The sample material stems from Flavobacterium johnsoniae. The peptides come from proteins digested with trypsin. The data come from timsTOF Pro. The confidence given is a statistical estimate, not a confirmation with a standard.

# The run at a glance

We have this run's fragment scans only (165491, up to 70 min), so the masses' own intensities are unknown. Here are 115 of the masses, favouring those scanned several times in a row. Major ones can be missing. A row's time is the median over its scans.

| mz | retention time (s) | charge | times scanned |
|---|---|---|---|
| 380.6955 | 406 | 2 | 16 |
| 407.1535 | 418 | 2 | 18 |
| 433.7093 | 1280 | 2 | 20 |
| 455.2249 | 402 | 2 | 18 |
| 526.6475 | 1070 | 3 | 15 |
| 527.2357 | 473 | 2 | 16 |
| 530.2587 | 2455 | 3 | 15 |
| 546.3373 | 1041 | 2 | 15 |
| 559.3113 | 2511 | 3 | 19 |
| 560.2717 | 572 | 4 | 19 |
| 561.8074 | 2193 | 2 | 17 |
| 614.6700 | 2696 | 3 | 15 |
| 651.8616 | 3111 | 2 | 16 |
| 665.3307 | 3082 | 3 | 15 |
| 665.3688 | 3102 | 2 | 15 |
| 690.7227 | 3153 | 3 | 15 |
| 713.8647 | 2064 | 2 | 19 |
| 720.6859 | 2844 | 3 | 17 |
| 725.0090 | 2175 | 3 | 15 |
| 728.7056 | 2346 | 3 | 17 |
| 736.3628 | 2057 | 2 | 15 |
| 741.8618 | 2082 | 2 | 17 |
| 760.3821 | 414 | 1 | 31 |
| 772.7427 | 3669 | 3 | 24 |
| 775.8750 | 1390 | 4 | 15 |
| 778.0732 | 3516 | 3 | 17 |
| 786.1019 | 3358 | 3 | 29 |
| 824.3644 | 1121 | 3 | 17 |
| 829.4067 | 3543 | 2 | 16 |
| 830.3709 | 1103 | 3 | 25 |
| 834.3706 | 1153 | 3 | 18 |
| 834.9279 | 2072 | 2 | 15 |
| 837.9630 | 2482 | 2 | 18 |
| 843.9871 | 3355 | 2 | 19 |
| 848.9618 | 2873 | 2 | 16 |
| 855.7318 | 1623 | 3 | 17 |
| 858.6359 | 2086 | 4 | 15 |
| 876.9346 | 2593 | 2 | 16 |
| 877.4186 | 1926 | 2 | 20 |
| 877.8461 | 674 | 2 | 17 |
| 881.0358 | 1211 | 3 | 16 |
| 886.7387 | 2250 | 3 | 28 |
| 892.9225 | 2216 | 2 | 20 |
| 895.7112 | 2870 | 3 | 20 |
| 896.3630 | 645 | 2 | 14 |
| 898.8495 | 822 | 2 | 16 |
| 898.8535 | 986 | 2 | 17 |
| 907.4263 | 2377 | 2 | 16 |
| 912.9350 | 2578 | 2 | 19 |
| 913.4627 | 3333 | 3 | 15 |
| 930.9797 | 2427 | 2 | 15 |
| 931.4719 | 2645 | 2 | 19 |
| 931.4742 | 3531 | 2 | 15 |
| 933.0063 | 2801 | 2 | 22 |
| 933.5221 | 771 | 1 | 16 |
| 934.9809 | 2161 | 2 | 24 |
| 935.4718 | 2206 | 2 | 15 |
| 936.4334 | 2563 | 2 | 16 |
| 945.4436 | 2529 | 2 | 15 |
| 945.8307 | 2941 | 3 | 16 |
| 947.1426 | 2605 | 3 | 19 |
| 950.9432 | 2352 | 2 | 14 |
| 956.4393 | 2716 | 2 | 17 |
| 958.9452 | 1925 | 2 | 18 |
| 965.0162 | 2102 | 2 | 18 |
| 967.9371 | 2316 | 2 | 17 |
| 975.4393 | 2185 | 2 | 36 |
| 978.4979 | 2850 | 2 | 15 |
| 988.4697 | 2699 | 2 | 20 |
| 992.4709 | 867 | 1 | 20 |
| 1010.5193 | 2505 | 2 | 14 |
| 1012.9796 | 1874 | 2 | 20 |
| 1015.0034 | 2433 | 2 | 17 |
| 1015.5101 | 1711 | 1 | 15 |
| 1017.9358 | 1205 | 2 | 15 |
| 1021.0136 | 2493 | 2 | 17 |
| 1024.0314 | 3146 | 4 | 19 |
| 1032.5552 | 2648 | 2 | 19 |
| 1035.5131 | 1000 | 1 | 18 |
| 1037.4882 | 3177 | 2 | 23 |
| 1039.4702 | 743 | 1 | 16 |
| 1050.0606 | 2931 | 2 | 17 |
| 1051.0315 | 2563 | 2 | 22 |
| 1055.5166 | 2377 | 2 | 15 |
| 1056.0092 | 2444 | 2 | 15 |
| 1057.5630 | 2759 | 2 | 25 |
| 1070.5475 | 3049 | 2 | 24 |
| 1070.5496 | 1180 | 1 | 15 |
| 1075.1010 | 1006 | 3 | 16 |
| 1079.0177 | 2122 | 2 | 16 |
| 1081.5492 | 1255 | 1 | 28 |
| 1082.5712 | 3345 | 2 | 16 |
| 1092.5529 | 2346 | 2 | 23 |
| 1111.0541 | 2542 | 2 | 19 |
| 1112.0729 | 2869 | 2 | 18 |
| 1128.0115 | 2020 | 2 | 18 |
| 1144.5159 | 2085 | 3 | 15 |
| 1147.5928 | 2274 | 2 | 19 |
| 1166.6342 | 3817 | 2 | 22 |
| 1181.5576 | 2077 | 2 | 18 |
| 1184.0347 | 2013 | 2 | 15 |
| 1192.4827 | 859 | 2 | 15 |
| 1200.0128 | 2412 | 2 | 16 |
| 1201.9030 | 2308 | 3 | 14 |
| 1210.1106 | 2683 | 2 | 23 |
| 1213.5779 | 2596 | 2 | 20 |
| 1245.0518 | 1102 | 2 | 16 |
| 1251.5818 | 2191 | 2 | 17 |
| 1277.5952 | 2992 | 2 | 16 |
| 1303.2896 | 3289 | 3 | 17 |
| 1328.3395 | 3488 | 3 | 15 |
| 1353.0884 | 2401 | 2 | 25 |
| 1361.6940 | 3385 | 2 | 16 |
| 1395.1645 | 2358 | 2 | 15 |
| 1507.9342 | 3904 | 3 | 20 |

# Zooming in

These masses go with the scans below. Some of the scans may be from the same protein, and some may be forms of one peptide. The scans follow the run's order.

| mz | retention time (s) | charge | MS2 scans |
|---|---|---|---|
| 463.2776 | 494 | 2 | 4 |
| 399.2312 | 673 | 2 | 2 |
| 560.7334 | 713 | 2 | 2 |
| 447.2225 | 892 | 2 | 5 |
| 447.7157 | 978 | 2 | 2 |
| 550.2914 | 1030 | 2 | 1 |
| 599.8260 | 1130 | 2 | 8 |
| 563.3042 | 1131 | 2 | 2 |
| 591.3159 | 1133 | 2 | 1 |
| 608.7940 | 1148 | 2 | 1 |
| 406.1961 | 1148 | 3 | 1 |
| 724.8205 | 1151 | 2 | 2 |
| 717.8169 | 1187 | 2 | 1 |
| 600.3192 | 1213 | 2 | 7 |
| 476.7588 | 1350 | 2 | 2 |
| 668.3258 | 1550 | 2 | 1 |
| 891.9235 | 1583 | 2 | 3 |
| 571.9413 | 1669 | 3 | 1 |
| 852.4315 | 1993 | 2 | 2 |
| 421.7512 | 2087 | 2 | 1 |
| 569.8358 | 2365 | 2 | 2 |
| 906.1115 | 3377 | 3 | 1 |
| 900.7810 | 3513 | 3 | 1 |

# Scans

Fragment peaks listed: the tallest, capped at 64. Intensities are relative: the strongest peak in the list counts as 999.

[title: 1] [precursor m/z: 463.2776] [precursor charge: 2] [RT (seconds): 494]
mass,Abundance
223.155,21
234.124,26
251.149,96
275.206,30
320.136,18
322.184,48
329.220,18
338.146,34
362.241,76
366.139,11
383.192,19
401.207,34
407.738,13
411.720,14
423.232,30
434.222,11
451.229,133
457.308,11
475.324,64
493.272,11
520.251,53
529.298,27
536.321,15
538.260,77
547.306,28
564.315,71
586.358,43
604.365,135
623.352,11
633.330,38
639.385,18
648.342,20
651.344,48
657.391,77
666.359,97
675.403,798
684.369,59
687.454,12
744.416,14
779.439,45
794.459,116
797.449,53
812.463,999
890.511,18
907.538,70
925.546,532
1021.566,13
Sequence: IHAELSKK - confident
Protein: Quinol:cytochrome c oxidoreductase pentaheme cytochrome subunit (SAMN05444388_101281, A0A1M6RBX4)
Fragment assignments: 223.155 = a2 | 251.149 = b2 | 275.206 = y2 | 320.136 = HAE-18 internal | 322.184 = b3 | 329.220 = LSK internal | 338.146 = HAE internal | 362.241 = y3 | 423.232 = a4 | 451.229 = b4 | 457.308 = y4-18 | 475.324 = y4 | 536.321 = a5 | 564.315 = b5 | 586.358 = y5-18 | 604.365 = y5 | 623.352 = a6 | 633.330 = b6-18 | 651.344 = b6 | 657.391 = y6-18 | 675.403 = y6 | 779.439 = b7 | 794.459 = y7-18 | 812.463 = y7 | 925.546 = parent

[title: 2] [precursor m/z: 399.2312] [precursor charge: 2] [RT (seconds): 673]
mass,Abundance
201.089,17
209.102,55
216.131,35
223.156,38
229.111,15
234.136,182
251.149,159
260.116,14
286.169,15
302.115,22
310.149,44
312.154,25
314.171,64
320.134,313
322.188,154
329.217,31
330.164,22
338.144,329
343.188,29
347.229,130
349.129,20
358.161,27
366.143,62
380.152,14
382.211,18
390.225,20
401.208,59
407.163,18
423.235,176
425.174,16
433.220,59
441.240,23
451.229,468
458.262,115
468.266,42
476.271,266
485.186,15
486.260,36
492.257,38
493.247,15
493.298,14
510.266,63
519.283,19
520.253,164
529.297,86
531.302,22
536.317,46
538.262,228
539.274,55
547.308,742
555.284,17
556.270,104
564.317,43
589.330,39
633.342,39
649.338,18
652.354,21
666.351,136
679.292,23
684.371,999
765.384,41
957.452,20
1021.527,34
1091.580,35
Relative to scan 1, the neutral mass is about 128.09 Da lighter. Shared peaks include scan 1's b2, b3, b4 and b5. Shifted by that mass: scan 1's y4 to 347.229 (y3 here), y5 to 476.271 (y4 here), y6 to 547.308 (y5 here), y7 to 684.371 (y6 here).
Sequence: IHAELSK - confident
Protein: Quinol:cytochrome c oxidoreductase pentaheme cytochrome subunit (SAMN05444388_101281, A0A1M6RBX4)
Fragment assignments: 201.089 = AE internal | 209.102 = HA internal | 216.131 = y2-18 | 223.156 = a2 | 251.149 = b2 | 312.154 = ELS-18 internal | 314.171 = AEL internal | 320.134 = HAE-18 internal | 322.188 = b3 | 329.217 = y3-18 | 330.164 = ELS internal | 338.144 = HAE internal | 347.229 = y3 | 390.225 = parent-18^2 | 423.235 = a4 | 433.220 = b4-18 | 451.229 = b4 | 458.262 = y4-18 | 476.271 = y4 | 529.297 = y5-18 | 536.317 = a5 | 547.308 = y5 | 564.317 = b5 | 633.342 = b6-18 | 666.351 = y6-18 | 684.371 = y6

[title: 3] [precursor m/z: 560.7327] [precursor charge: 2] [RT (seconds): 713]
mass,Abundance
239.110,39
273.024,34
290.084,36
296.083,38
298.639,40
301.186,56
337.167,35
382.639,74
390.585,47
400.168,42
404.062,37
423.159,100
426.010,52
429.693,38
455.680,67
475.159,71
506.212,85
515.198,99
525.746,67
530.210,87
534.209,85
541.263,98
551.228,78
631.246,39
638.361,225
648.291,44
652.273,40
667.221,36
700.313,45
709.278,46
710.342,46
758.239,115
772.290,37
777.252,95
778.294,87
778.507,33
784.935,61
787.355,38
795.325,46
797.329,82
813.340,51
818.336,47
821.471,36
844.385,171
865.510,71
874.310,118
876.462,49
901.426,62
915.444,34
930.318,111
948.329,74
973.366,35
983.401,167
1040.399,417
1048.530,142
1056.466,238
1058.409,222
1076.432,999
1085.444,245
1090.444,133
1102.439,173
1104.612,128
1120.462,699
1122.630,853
Sequence: M(ox)EGNAYYEK - probable
Protein: Quinol:cytochrome c oxidoreductase pentaheme cytochrome subunit (SAMN05444388_101281, A0A1M6RBX4)
Fragment assignments: 337.167 = y5^2 | 787.355 = y6 | 844.385 = y7 | 1120.462 = parent

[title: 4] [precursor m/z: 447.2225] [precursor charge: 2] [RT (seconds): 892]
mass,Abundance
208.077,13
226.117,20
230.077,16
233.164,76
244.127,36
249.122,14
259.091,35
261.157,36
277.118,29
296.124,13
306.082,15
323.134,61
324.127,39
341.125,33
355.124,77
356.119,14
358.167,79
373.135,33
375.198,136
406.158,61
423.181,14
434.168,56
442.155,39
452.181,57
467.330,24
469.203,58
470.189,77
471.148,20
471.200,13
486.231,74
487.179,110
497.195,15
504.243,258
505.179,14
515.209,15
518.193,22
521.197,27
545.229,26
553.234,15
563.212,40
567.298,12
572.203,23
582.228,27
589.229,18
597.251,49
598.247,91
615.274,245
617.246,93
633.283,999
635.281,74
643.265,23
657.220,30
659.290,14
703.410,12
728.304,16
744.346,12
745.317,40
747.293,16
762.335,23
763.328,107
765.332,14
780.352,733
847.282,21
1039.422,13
Sequence: LFEENNK - confident
Protein: Quinol:cytochrome c oxidoreductase pentaheme cytochrome subunit (SAMN05444388_101281, A0A1M6RBX4)
Fragment assignments: 233.164 = a2 | 244.127 = y2-17 | 249.122 = FE-28 internal | 259.091 = EE internal | 261.157 = b2 | 277.118 = FE internal | 355.124 = EEN-18 internal | 358.167 = y3-17 | 373.135 = EEN internal | 375.198 = y3 | 406.158 = FEE internal | 486.231 = y4-18 | 487.179 = EENN internal | 504.243 = y4 | 615.274 = b5-18 | 633.283 = b5 | 762.335 = y6-18 | 763.328 = y6-17 | 780.352 = y6

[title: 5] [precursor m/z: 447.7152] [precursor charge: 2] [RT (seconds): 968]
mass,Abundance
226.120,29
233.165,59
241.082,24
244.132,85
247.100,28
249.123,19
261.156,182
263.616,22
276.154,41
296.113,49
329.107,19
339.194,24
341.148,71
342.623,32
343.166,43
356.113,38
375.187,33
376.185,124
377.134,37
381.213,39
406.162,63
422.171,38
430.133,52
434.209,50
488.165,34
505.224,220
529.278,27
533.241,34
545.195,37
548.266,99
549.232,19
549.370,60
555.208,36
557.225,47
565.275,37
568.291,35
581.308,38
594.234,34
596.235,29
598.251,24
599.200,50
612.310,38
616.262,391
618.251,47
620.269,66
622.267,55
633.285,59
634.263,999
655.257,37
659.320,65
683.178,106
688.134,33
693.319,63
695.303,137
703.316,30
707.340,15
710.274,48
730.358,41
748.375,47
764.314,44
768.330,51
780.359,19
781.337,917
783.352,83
Relative to scan 4, this peptide measures about 0.99 Da heavier. Shared peaks include that scan's b2. Shifted by that mass: scan 4's b5 to 634.263, y3 to 376.185, y4 to 505.224, y6 to 781.337.
Sequence: LFEEN(deam)NK - possible / LFEENN(deam)K - possible
The fragments leave the site open.
Protein: Quinol:cytochrome c oxidoreductase pentaheme cytochrome subunit (SAMN05444388_101281, A0A1M6RBX4)
Fragment assignments for the first candidate: 233.165 = a2 | 244.132 = y2-17 | 261.156 = b2 | 376.185 = y3 | 406.162 = FEE internal | 488.165 = EEN(deam)N internal | 505.224 = y4 | 616.262 = b5-18 | 634.263 = b5 | 764.314 = y6-17 | 781.337 = y6

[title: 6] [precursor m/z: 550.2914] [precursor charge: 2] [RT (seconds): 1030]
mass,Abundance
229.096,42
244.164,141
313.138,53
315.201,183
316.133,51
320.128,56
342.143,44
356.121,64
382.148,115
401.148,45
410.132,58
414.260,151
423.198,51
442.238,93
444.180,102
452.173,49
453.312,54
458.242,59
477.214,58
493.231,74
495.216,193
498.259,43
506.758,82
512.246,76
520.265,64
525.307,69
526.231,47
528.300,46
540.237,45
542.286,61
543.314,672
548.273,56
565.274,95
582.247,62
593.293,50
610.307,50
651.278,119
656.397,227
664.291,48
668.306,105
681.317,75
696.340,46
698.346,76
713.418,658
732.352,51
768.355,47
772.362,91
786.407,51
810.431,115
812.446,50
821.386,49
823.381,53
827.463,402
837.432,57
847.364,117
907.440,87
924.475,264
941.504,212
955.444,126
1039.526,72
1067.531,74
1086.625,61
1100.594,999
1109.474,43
Sequence: ASNNGIEVAPK - confident
Protein: Quinol:cytochrome c oxidoreductase pentaheme cytochrome subunit (SAMN05444388_101281, A0A1M6RBX4)
Fragment assignments: 244.164 = y2 | 315.201 = y3 | 444.180 = b5 | 525.307 = y5-18 | 540.237 = b6-17 | 543.314 = y5 | 656.397 = y6 | 668.306 = b7-18 | 713.418 = y7 | 768.355 = b8-17 | 810.431 = y8-17 | 827.463 = y8 | 924.475 = y9-17 | 941.504 = y9

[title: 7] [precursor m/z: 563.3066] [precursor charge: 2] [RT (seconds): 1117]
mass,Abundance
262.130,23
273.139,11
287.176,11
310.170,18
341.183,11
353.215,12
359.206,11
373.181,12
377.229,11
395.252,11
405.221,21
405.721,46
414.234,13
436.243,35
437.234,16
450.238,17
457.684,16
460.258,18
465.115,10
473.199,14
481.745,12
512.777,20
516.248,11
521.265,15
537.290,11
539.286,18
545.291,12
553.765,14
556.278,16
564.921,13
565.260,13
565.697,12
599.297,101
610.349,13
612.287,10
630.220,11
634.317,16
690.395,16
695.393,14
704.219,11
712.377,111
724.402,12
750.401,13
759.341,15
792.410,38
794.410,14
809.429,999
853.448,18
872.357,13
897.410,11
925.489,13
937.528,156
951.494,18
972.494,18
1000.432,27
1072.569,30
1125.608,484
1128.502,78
Sequence: TSKPIYFNR - confident
Protein: PrcB C-terminal (SAMN05444388_10351, A0A1M5KFK6)
Fragment assignments: 405.221 = y6^2 | 414.234 = b4 | 512.777 = y8^2 | 599.297 = y4 | 712.377 = y5 | 792.410 = y6-17 | 809.429 = y6 | 937.528 = y7 | 951.494 = b8 | 1125.608 = parent

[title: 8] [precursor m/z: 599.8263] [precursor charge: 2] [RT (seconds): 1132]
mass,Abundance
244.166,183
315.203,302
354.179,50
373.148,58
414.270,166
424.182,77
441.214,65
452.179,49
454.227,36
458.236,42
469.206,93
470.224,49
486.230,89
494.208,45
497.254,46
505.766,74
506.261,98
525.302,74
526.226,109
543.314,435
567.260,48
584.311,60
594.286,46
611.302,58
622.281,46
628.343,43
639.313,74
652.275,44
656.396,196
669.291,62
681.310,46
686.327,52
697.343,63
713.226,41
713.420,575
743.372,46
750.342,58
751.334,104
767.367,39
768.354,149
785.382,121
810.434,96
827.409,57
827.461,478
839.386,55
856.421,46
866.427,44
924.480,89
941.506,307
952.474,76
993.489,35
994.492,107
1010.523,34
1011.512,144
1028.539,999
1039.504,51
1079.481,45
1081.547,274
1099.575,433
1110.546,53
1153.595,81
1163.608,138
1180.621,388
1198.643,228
Relative to scan 6, this peptide measures about 99.07 Da heavier. Shared peaks include that scan's y2, y3, y5, y6, y7, y8 and y9.
Sequence: VASNNGIEVAPK - confident
Protein: Quinol:cytochrome c oxidoreductase pentaheme cytochrome subunit (SAMN05444388_101281, A0A1M6RBX4)
Fragment assignments: 244.166 = y2 | 315.203 = y3 | 354.179 = b4-18 | 373.148 = SNNG internal | 414.270 = y4 | 458.236 = a5 | 469.206 = b5-17 | 486.230 = b5 | 505.766 = y10-18^2 | 506.261 = y10-17^2 | 525.302 = y5-18 | 526.226 = b6-17 | 543.314 = y5 | 639.313 = b7-17 | 656.396 = y6 | 713.420 = y7 | 767.367 = b8-18 | 768.354 = b8-17 | 785.382 = b8 | 810.434 = y8-17 | 827.461 = y8 | 924.480 = y9-17 | 941.506 = y9 | 1010.523 = y10-18 | 1011.512 = y10-17 | 1028.539 = y10 | 1099.575 = y11 | 1198.643 = parent

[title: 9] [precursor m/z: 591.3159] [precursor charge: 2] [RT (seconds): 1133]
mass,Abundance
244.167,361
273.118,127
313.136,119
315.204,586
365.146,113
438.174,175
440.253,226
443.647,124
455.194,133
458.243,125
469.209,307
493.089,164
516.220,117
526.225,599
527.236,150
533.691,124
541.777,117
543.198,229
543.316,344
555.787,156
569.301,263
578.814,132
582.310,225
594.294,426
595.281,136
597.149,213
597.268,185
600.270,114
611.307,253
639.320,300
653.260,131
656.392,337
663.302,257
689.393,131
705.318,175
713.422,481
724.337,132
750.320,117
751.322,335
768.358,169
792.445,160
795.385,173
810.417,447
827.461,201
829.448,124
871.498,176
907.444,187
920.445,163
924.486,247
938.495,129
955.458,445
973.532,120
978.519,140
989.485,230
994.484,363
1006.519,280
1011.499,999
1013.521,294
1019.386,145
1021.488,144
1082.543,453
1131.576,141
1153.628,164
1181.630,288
Compared with scan 8, the neutral mass is about 17.02 Da lighter. Shared peaks include scan 8's y2, y3, y5, y6, y7 and y8. Moved by the same mass: scan 8's b5 to 469.209, b8 to 768.358, y9 to 924.486, y10 to 1011.499, y11 to 1082.543.
Sequence: VASN(-nh3)NGIEVAPK - likely
Protein: Quinol:cytochrome c oxidoreductase pentaheme cytochrome subunit (SAMN05444388_101281, A0A1M6RBX4), if the peptide is right
Fragment assignments: 244.167 = y2 | 315.204 = y3 | 469.209 = b5 | 526.225 = b6 | 541.777 = y11^2 | 543.316 = y5 | 582.310 = parent-18^2 | 639.320 = b7 | 656.392 = y6 | 713.422 = y7 | 751.322 = b8-17 | 768.358 = b8 | 827.461 = y8 | 907.444 = y9-17 | 920.445 = b10-18 | 924.486 = y9 | 994.484 = y10-17 | 1011.499 = y10 | 1082.543 = y11

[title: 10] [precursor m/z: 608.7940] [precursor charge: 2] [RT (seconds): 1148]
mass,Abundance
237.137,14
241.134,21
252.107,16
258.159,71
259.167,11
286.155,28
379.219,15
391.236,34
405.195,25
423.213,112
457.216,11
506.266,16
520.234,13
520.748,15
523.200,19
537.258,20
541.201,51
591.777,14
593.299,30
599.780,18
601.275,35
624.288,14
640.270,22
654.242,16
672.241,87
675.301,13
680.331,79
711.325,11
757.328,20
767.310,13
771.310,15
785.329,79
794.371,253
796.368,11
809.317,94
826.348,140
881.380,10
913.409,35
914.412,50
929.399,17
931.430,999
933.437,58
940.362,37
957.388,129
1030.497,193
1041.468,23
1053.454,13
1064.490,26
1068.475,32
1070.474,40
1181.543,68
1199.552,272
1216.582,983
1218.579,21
Sequence: WVHNSSDMIK - confident
Protein: Quinol:cytochrome c oxidoreductase pentaheme cytochrome subunit (SAMN05444388_101281, A0A1M6RBX4)
Fragment assignments: 237.137 = VH internal | 252.107 = HN internal | 258.159 = a2 | 286.155 = b2 | 391.236 = y3 | 423.213 = b3 | 457.216 = y8-18^2 | 506.266 = y4 | 520.234 = b4-17 | 537.258 = b4 | 593.299 = y5 | 624.288 = b5 | 680.331 = y6 | 711.325 = b6 | 794.371 = y7 | 809.317 = b7-17 | 826.348 = b7 | 914.412 = y8-17 | 929.399 = a8 | 931.430 = y8 | 940.362 = b8-17 | 957.388 = b8 | 1030.497 = y9 | 1053.454 = b9-17 | 1070.474 = b9 | 1216.582 = parent

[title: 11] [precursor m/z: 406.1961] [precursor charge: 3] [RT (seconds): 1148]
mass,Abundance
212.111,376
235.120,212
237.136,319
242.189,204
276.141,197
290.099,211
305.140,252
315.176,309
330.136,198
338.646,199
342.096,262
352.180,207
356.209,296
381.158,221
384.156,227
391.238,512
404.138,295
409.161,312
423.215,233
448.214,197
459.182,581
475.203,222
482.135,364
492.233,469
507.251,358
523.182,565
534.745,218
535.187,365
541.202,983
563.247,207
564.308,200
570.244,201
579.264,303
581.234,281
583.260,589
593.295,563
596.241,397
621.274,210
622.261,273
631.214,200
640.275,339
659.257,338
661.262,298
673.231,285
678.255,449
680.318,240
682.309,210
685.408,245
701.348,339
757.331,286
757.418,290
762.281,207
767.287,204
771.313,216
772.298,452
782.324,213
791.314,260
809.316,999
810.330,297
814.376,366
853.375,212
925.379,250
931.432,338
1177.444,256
Same neutral mass as scan 10, in a different charge state and at about the same time. Shared peaks include scan 10's b3, y3, y5 and y8.
Sequence: WVHNSSDMIK - confident
Protein: Quinol:cytochrome c oxidoreductase pentaheme cytochrome subunit (SAMN05444388_101281, A0A1M6RBX4)
Fragment assignments: 212.111 = b3^2 | 242.189 = y2-18 | 391.238 = y3 | 423.215 = b3 | 593.295 = y5 | 809.316 = b7-17 | 931.432 = y8

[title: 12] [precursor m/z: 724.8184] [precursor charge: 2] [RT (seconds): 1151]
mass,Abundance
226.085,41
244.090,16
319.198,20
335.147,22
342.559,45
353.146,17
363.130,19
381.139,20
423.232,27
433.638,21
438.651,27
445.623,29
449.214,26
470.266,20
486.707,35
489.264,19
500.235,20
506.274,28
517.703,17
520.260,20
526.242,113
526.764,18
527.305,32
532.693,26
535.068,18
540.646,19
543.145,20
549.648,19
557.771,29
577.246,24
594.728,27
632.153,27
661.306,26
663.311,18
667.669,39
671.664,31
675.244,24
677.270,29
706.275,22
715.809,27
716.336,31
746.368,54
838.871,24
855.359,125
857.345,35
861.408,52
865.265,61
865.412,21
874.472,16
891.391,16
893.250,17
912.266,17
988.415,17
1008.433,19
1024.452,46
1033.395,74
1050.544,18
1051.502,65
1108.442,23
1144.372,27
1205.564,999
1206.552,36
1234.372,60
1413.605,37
Sequence: not identified

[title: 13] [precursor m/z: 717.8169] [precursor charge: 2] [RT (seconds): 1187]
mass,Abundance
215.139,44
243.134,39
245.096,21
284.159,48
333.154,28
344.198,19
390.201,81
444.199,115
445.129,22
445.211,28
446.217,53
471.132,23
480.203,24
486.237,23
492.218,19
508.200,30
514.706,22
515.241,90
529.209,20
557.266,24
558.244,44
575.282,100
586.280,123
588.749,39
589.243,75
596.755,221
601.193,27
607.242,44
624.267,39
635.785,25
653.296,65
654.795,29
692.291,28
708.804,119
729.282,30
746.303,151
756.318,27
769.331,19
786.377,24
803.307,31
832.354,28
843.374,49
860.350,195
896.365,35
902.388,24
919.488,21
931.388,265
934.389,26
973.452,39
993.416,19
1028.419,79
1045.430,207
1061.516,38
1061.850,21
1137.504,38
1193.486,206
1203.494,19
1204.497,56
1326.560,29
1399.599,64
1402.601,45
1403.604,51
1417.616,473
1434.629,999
Sequence: ELFNANC(cam)AAC(cam)HK - confident
Protein: Quinol:cytochrome c oxidoreductase pentaheme cytochrome subunit (SAMN05444388_101281, A0A1M6RBX4)
Fragment assignments: 215.139 = a2 | 243.134 = b2 | 333.154 = FNA internal | 390.201 = b3 | 444.199 = y3 | 486.237 = b4-18 | 514.706 = y9-17^2 | 515.241 = y4 | 557.266 = b5-18 | 575.282 = b5 | 586.280 = y5 | 596.755 = y10^2 | 653.296 = y11^2 | 708.804 = parent-18^2 | 729.282 = y6-17 | 746.303 = y6 | 860.350 = y7 | 902.388 = b8-18 | 931.388 = y8 | 1028.419 = y9-17 | 1045.430 = y9 | 1434.629 = parent

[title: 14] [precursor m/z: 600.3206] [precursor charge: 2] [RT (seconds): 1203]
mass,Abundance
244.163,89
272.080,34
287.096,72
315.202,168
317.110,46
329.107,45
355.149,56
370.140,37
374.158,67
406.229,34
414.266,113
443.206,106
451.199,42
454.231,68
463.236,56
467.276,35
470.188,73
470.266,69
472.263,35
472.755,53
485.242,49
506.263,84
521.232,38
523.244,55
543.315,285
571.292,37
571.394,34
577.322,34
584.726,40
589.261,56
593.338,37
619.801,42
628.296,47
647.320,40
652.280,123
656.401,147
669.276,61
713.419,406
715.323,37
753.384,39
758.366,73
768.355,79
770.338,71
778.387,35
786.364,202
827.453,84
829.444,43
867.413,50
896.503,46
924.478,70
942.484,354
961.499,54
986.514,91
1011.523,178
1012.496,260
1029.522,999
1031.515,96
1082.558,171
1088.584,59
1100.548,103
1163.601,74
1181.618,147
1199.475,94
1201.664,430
Against scan 8, this peptide measures about 0.99 Da heavier. Recurring here: scan 8's y2, y3, y4, y5, y6 and y7. Moved by the same mass: scan 8's b8 to 786.364, y9 to 942.484, y10 to 1029.522, y11 to 1100.548.
Sequence: VASNN(deam)GIEVAPK - possible / VASN(deam)NGIEVAPK - possible
The fragments leave the site open.
Protein: Quinol:cytochrome c oxidoreductase pentaheme cytochrome subunit (SAMN05444388_101281, A0A1M6RBX4)
Fragment assignments for the first candidate: 244.163 = y2 | 287.096 = NN(deam)G internal | 315.202 = y3 | 317.110 = SNN(deam) internal | 414.266 = y4 | 463.236 = y9-17^2 | 470.188 = b5-17 | 506.263 = y10-18^2 | 543.315 = y5 | 656.401 = y6 | 713.419 = y7 | 758.366 = a8 | 768.355 = b8-18 | 786.364 = b8 | 867.413 = b9-18 | 924.478 = y9-18 | 942.484 = y9 | 1011.523 = y10-18 | 1012.496 = y10-17 | 1029.522 = y10 | 1082.558 = y11-18 | 1100.548 = y11

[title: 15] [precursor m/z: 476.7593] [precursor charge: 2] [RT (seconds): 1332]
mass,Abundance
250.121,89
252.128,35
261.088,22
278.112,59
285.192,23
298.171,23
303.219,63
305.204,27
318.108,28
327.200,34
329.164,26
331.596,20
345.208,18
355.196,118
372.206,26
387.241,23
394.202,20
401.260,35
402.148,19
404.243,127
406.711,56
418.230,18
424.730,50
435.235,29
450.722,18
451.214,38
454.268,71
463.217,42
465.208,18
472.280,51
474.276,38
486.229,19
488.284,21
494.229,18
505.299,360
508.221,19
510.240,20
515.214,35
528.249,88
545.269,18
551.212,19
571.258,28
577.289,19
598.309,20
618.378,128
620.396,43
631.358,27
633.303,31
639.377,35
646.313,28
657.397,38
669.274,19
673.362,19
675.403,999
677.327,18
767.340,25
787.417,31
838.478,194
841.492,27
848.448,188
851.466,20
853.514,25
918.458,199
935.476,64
Sequence: unidentified

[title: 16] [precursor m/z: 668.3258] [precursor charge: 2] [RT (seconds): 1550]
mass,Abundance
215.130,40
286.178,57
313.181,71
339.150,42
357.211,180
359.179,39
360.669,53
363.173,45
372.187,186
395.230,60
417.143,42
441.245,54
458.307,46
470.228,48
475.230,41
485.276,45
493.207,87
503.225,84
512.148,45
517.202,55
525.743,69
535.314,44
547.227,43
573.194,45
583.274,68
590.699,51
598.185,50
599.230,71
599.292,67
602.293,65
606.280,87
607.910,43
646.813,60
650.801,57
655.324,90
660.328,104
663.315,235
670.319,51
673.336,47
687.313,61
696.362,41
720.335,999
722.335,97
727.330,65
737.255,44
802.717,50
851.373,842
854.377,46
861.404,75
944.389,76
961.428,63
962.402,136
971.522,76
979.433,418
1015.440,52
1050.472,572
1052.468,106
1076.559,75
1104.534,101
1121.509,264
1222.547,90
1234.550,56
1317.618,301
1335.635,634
Sequence: LTAAQMGGLEC(cam)GK - confident
Protein: Quinol:cytochrome c oxidoreductase pentaheme cytochrome subunit (SAMN05444388_101281, A0A1M6RBX4)
Fragment assignments: 286.178 = b3 | 357.211 = b4 | 360.669 = y7^2 | 372.187 = TAAQ internal | 485.276 = b5 | 493.207 = y4 | 525.743 = y10^2 | 599.292 = b6-17 | 606.280 = y5 | 655.324 = b7-18 | 663.315 = y6 | 673.336 = b7 | 720.335 = y7 | 851.373 = y8 | 961.428 = y9-18 | 962.402 = y9-17 | 979.433 = y9 | 1050.472 = y10 | 1121.509 = y11 | 1222.547 = y12 | 1335.635 = parent

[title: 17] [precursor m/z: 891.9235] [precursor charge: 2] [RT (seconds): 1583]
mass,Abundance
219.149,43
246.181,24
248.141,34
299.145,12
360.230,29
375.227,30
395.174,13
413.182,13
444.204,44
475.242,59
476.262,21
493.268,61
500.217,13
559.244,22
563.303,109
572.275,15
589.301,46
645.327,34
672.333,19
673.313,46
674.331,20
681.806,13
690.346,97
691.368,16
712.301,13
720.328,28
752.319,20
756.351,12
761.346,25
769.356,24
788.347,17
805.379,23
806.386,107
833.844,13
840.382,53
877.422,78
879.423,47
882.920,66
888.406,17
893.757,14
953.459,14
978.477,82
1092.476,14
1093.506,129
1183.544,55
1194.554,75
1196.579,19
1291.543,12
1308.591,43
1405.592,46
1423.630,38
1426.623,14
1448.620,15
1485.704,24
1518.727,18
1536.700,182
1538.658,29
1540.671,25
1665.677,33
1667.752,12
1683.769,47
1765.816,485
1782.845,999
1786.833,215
Sequence: VFIDNTDTADQSTEVK - confident
Protein: PrcB C-terminal (SAMN05444388_10351, A0A1M5KFK6)
Fragment assignments: 219.149 = a2 | 246.181 = y2 | 360.230 = b3 | 375.227 = y3 | 476.262 = y4 | 563.303 = y5 | 572.275 = b5-17 | 589.301 = b5 | 672.333 = b6-18 | 673.313 = b6-17 | 674.331 = y6-17 | 690.346 = b6 | 691.368 = y6 | 712.301 = y13^2 | 788.347 = b7-17 | 805.379 = b7 | 806.386 = y7 | 877.422 = y8 | 882.920 = parent-18^2 | 888.406 = b8-18 | 978.477 = y9 | 1092.476 = b10 | 1093.506 = y10 | 1194.554 = y11 | 1291.543 = y12-17 | 1308.591 = y12 | 1405.592 = y13-18 | 1423.630 = y13 | 1536.700 = y14 | 1683.769 = y15 | 1782.845 = parent

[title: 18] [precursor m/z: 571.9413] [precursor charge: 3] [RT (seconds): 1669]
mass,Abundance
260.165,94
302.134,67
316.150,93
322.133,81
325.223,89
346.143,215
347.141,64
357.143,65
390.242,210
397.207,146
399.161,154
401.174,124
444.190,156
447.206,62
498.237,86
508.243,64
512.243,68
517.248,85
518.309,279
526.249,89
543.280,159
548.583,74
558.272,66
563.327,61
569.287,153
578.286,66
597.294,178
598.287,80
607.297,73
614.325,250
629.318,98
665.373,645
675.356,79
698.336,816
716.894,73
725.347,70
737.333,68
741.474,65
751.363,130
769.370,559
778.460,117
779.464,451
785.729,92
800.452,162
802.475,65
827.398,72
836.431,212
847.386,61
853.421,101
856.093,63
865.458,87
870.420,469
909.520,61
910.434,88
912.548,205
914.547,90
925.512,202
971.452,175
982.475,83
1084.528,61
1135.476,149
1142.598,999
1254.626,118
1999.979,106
Sequence: NISEVAETTATAEYSK - confident
Protein: Quinol:cytochrome c oxidoreductase pentaheme cytochrome subunit (SAMN05444388_101281, A0A1M6RBX4)
Fragment assignments: 302.134 = AET internal | 316.150 = SEV internal | 397.207 = y3 | 508.243 = y4-18 | 526.249 = y4 | 543.280 = b5 | 597.294 = y5 | 614.325 = b6 | 698.336 = y6 | 725.347 = b7-18 | 751.363 = y7-18 | 769.370 = y7 | 870.420 = y8 | 971.452 = y9

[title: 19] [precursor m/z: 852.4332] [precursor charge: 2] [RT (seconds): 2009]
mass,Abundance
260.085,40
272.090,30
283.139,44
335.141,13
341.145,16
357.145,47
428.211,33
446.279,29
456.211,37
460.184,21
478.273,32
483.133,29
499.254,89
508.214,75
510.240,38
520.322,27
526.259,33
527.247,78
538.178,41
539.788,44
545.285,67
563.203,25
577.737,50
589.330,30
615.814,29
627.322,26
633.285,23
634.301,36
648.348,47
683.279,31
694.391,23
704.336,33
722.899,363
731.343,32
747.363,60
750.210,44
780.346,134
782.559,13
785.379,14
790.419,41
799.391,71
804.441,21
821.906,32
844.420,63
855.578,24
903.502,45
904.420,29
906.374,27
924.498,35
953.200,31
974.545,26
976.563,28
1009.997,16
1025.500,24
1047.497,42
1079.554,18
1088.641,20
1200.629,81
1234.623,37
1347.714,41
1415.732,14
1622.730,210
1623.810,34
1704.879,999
Sequence: SGDPVAVK(cam)LFEENNK - likely
Protein: Quinol:cytochrome c oxidoreductase pentaheme cytochrome subunit (SAMN05444388_101281, A0A1M6RBX4), if the peptide is right
Fragment assignments: 260.085 = b3 | 357.145 = b4 | 446.279 = K(cam)LF internal | 456.211 = b5 | 499.254 = a6 | 527.247 = b6 | 539.788 = y8^2 | 633.285 = y5 | 722.899 = y12^2 | 780.346 = y6 | 924.498 = b9 | 1200.629 = b11 | 1347.714 = y11

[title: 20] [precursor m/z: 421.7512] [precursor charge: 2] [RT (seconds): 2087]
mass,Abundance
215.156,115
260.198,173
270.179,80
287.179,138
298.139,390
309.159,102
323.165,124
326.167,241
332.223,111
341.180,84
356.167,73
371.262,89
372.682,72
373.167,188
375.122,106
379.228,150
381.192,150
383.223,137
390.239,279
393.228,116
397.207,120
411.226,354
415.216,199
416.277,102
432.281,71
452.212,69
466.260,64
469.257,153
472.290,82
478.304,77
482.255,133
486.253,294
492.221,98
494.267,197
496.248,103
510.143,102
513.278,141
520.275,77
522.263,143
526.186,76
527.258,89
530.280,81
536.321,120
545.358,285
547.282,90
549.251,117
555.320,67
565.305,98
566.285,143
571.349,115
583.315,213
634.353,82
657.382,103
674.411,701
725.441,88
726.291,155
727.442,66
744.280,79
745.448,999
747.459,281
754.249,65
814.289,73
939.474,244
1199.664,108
Sequence: PAEITALK - confident
Protein: PrcB C-terminal (SAMN05444388_10351, A0A1M5KFK6)
Fragment assignments: 260.198 = y2 | 298.139 = b3 | 411.226 = b4 | 432.281 = y4 | 494.267 = b5-18 | 545.358 = y5 | 555.320 = a6 | 565.305 = b6-18 | 583.315 = b6 | 657.382 = y6-17 | 674.411 = y6 | 727.442 = y7-18 | 745.448 = y7

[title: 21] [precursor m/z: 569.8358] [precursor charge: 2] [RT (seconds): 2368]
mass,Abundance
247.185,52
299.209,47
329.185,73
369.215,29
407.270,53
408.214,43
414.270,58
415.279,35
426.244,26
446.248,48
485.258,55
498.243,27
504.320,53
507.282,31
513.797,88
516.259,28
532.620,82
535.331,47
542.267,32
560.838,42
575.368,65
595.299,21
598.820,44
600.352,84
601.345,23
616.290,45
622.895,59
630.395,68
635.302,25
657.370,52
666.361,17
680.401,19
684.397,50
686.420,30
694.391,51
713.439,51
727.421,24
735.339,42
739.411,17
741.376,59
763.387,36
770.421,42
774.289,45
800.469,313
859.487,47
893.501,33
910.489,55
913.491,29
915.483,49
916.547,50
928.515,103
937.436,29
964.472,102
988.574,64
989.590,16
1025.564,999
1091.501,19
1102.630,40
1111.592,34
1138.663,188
Sequence: no confident match

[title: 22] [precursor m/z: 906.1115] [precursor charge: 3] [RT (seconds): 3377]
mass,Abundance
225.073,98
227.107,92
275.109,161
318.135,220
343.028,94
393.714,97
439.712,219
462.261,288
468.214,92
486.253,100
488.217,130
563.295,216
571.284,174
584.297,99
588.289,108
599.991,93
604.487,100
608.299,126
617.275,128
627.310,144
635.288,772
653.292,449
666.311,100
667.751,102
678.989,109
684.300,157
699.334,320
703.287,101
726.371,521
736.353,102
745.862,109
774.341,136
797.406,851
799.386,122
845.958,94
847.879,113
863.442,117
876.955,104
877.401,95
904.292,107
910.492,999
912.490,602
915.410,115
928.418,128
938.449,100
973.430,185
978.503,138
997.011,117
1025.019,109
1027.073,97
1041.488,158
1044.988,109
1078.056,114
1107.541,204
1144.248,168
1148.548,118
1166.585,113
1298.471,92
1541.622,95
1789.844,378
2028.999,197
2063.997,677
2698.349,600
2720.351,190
Sequence: AVM(ox)TSFPQLSTGDIDNIIAYTSEVK - probable
Protein: Quinol:cytochrome c oxidoreductase pentaheme cytochrome subunit (SAMN05444388_101281, A0A1M6RBX4)
Fragment assignments: 462.261 = y4 | 488.217 = b5-18 | 563.295 = y5 | 635.288 = b6-18 | 653.292 = b6 | 726.371 = y6 | 797.406 = y7 | 863.442 = y16^2 | 910.492 = y8 | 1789.844 = b17-17

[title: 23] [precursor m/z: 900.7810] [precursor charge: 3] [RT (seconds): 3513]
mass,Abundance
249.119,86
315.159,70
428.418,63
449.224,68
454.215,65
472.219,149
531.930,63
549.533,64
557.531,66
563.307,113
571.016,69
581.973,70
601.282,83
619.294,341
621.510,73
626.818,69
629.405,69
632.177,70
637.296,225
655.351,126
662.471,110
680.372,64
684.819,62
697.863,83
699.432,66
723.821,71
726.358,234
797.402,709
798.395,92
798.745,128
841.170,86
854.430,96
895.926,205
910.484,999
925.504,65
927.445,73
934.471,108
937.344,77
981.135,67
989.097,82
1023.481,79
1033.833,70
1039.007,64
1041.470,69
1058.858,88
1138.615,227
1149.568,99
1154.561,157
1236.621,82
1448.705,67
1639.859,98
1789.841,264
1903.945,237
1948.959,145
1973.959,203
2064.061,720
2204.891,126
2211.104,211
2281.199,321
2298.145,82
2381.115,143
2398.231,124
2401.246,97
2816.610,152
Relative to scan 22, the neutral mass is about 15.99 Da lighter. The peaks in common include that scan's y5, y6, y7 and y8. Shifted by that mass: scan 22's b6 to 637.296.
Sequence: AVMTSFPQLSTGDIDNIIAYTSEVK - probable
Protein: Quinol:cytochrome c oxidoreductase pentaheme cytochrome subunit (SAMN05444388_101281, A0A1M6RBX4)
Fragment assignments: 472.219 = b5-18 | 563.307 = y5 | 619.294 = b6-18 | 626.818 = y11^2 | 637.296 = b6 | 726.358 = y6 | 797.402 = y7 | 854.430 = y16-18^2 | 910.484 = y8 | 1149.568 = y21^2 | 1448.705 = b14 | 1903.945 = b18 | 1948.959 = y18-18 | 2064.061 = y19 | 2211.104 = y20 | 2298.145 = y21

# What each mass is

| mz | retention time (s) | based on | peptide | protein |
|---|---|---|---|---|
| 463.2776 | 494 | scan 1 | IHAELSKK | Quinol:cytochrome c oxidoreductase pentaheme cytochrome subunit (A0A1M6RBX4) |
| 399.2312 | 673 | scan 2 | IHAELSK | Quinol:cytochrome c oxidoreductase pentaheme cytochrome subunit (A0A1M6RBX4) |
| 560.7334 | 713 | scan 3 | M(ox)EGNAYYEK | Quinol:cytochrome c oxidoreductase pentaheme cytochrome subunit (A0A1M6RBX4) |
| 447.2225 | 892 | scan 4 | LFEENNK | Quinol:cytochrome c oxidoreductase pentaheme cytochrome subunit (A0A1M6RBX4) |
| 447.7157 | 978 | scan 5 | LFEEN(deam)NK (site uncertain) | Quinol:cytochrome c oxidoreductase pentaheme cytochrome subunit (A0A1M6RBX4) |
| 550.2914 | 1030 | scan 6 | ASNNGIEVAPK | Quinol:cytochrome c oxidoreductase pentaheme cytochrome subunit (A0A1M6RBX4) |
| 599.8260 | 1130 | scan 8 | VASNNGIEVAPK | Quinol:cytochrome c oxidoreductase pentaheme cytochrome subunit (A0A1M6RBX4) |
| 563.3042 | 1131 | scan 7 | TSKPIYFNR | PrcB C-terminal (A0A1M5KFK6) |
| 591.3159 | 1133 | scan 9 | VASN(-nh3)NGIEVAPK (uncertain) | Quinol:cytochrome c oxidoreductase pentaheme cytochrome subunit (A0A1M6RBX4), if the peptide is right |
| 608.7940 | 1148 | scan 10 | WVHNSSDMIK | Quinol:cytochrome c oxidoreductase pentaheme cytochrome subunit (A0A1M6RBX4) |
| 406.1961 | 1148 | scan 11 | WVHNSSDMIK | Quinol:cytochrome c oxidoreductase pentaheme cytochrome subunit (A0A1M6RBX4) |
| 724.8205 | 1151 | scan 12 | no label | - |
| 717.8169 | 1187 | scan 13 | ELFNANC(cam)AAC(cam)HK | Quinol:cytochrome c oxidoreductase pentaheme cytochrome subunit (A0A1M6RBX4) |
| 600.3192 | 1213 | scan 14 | VASNN(deam)GIEVAPK (site uncertain) | Quinol:cytochrome c oxidoreductase pentaheme cytochrome subunit (A0A1M6RBX4) |
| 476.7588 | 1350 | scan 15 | no label | - |
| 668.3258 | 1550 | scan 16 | LTAAQMGGLEC(cam)GK | Quinol:cytochrome c oxidoreductase pentaheme cytochrome subunit (A0A1M6RBX4) |
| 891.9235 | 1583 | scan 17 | VFIDNTDTADQSTEVK | PrcB C-terminal (A0A1M5KFK6) |
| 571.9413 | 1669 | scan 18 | NISEVAETTATAEYSK | Quinol:cytochrome c oxidoreductase pentaheme cytochrome subunit (A0A1M6RBX4) |
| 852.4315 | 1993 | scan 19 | SGDPVAVK(cam)LFEENNK (uncertain) | Quinol:cytochrome c oxidoreductase pentaheme cytochrome subunit (A0A1M6RBX4), if the peptide is right |
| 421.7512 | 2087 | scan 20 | PAEITALK | PrcB C-terminal (A0A1M5KFK6) |
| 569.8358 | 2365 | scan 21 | no label | - |
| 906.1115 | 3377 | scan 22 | AVM(ox)TSFPQLSTGDIDNIIAYTSEVK | Quinol:cytochrome c oxidoreductase pentaheme cytochrome subunit (A0A1M6RBX4) |
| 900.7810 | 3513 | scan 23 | AVMTSFPQLSTGDIDNIIAYTSEVK | Quinol:cytochrome c oxidoreductase pentaheme cytochrome subunit (A0A1M6RBX4) |

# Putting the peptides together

- Scans 1, 2, 3, 4, 5, 6, 8, 10, 11, 13, 14, 16, 18, 22 and 23: 11 peptides of Quinol:cytochrome c oxidoreductase pentaheme cytochrome subunit (SAMN05444388_101281, A0A1M6RBX4). These scans cover residues 58-69, 94-103, 112-143, 196-207, 300-315, 407-423 and 429-441 of its 444 residues. Scans 9 and 19 may belong here too.
- Scans 7, 17 and 20: 3 peptides of PrcB C-terminal (SAMN05444388_10351, A0A1M5KFK6). These scans cover residues 149-157, 219-226 and 253-268 of its 282 residues.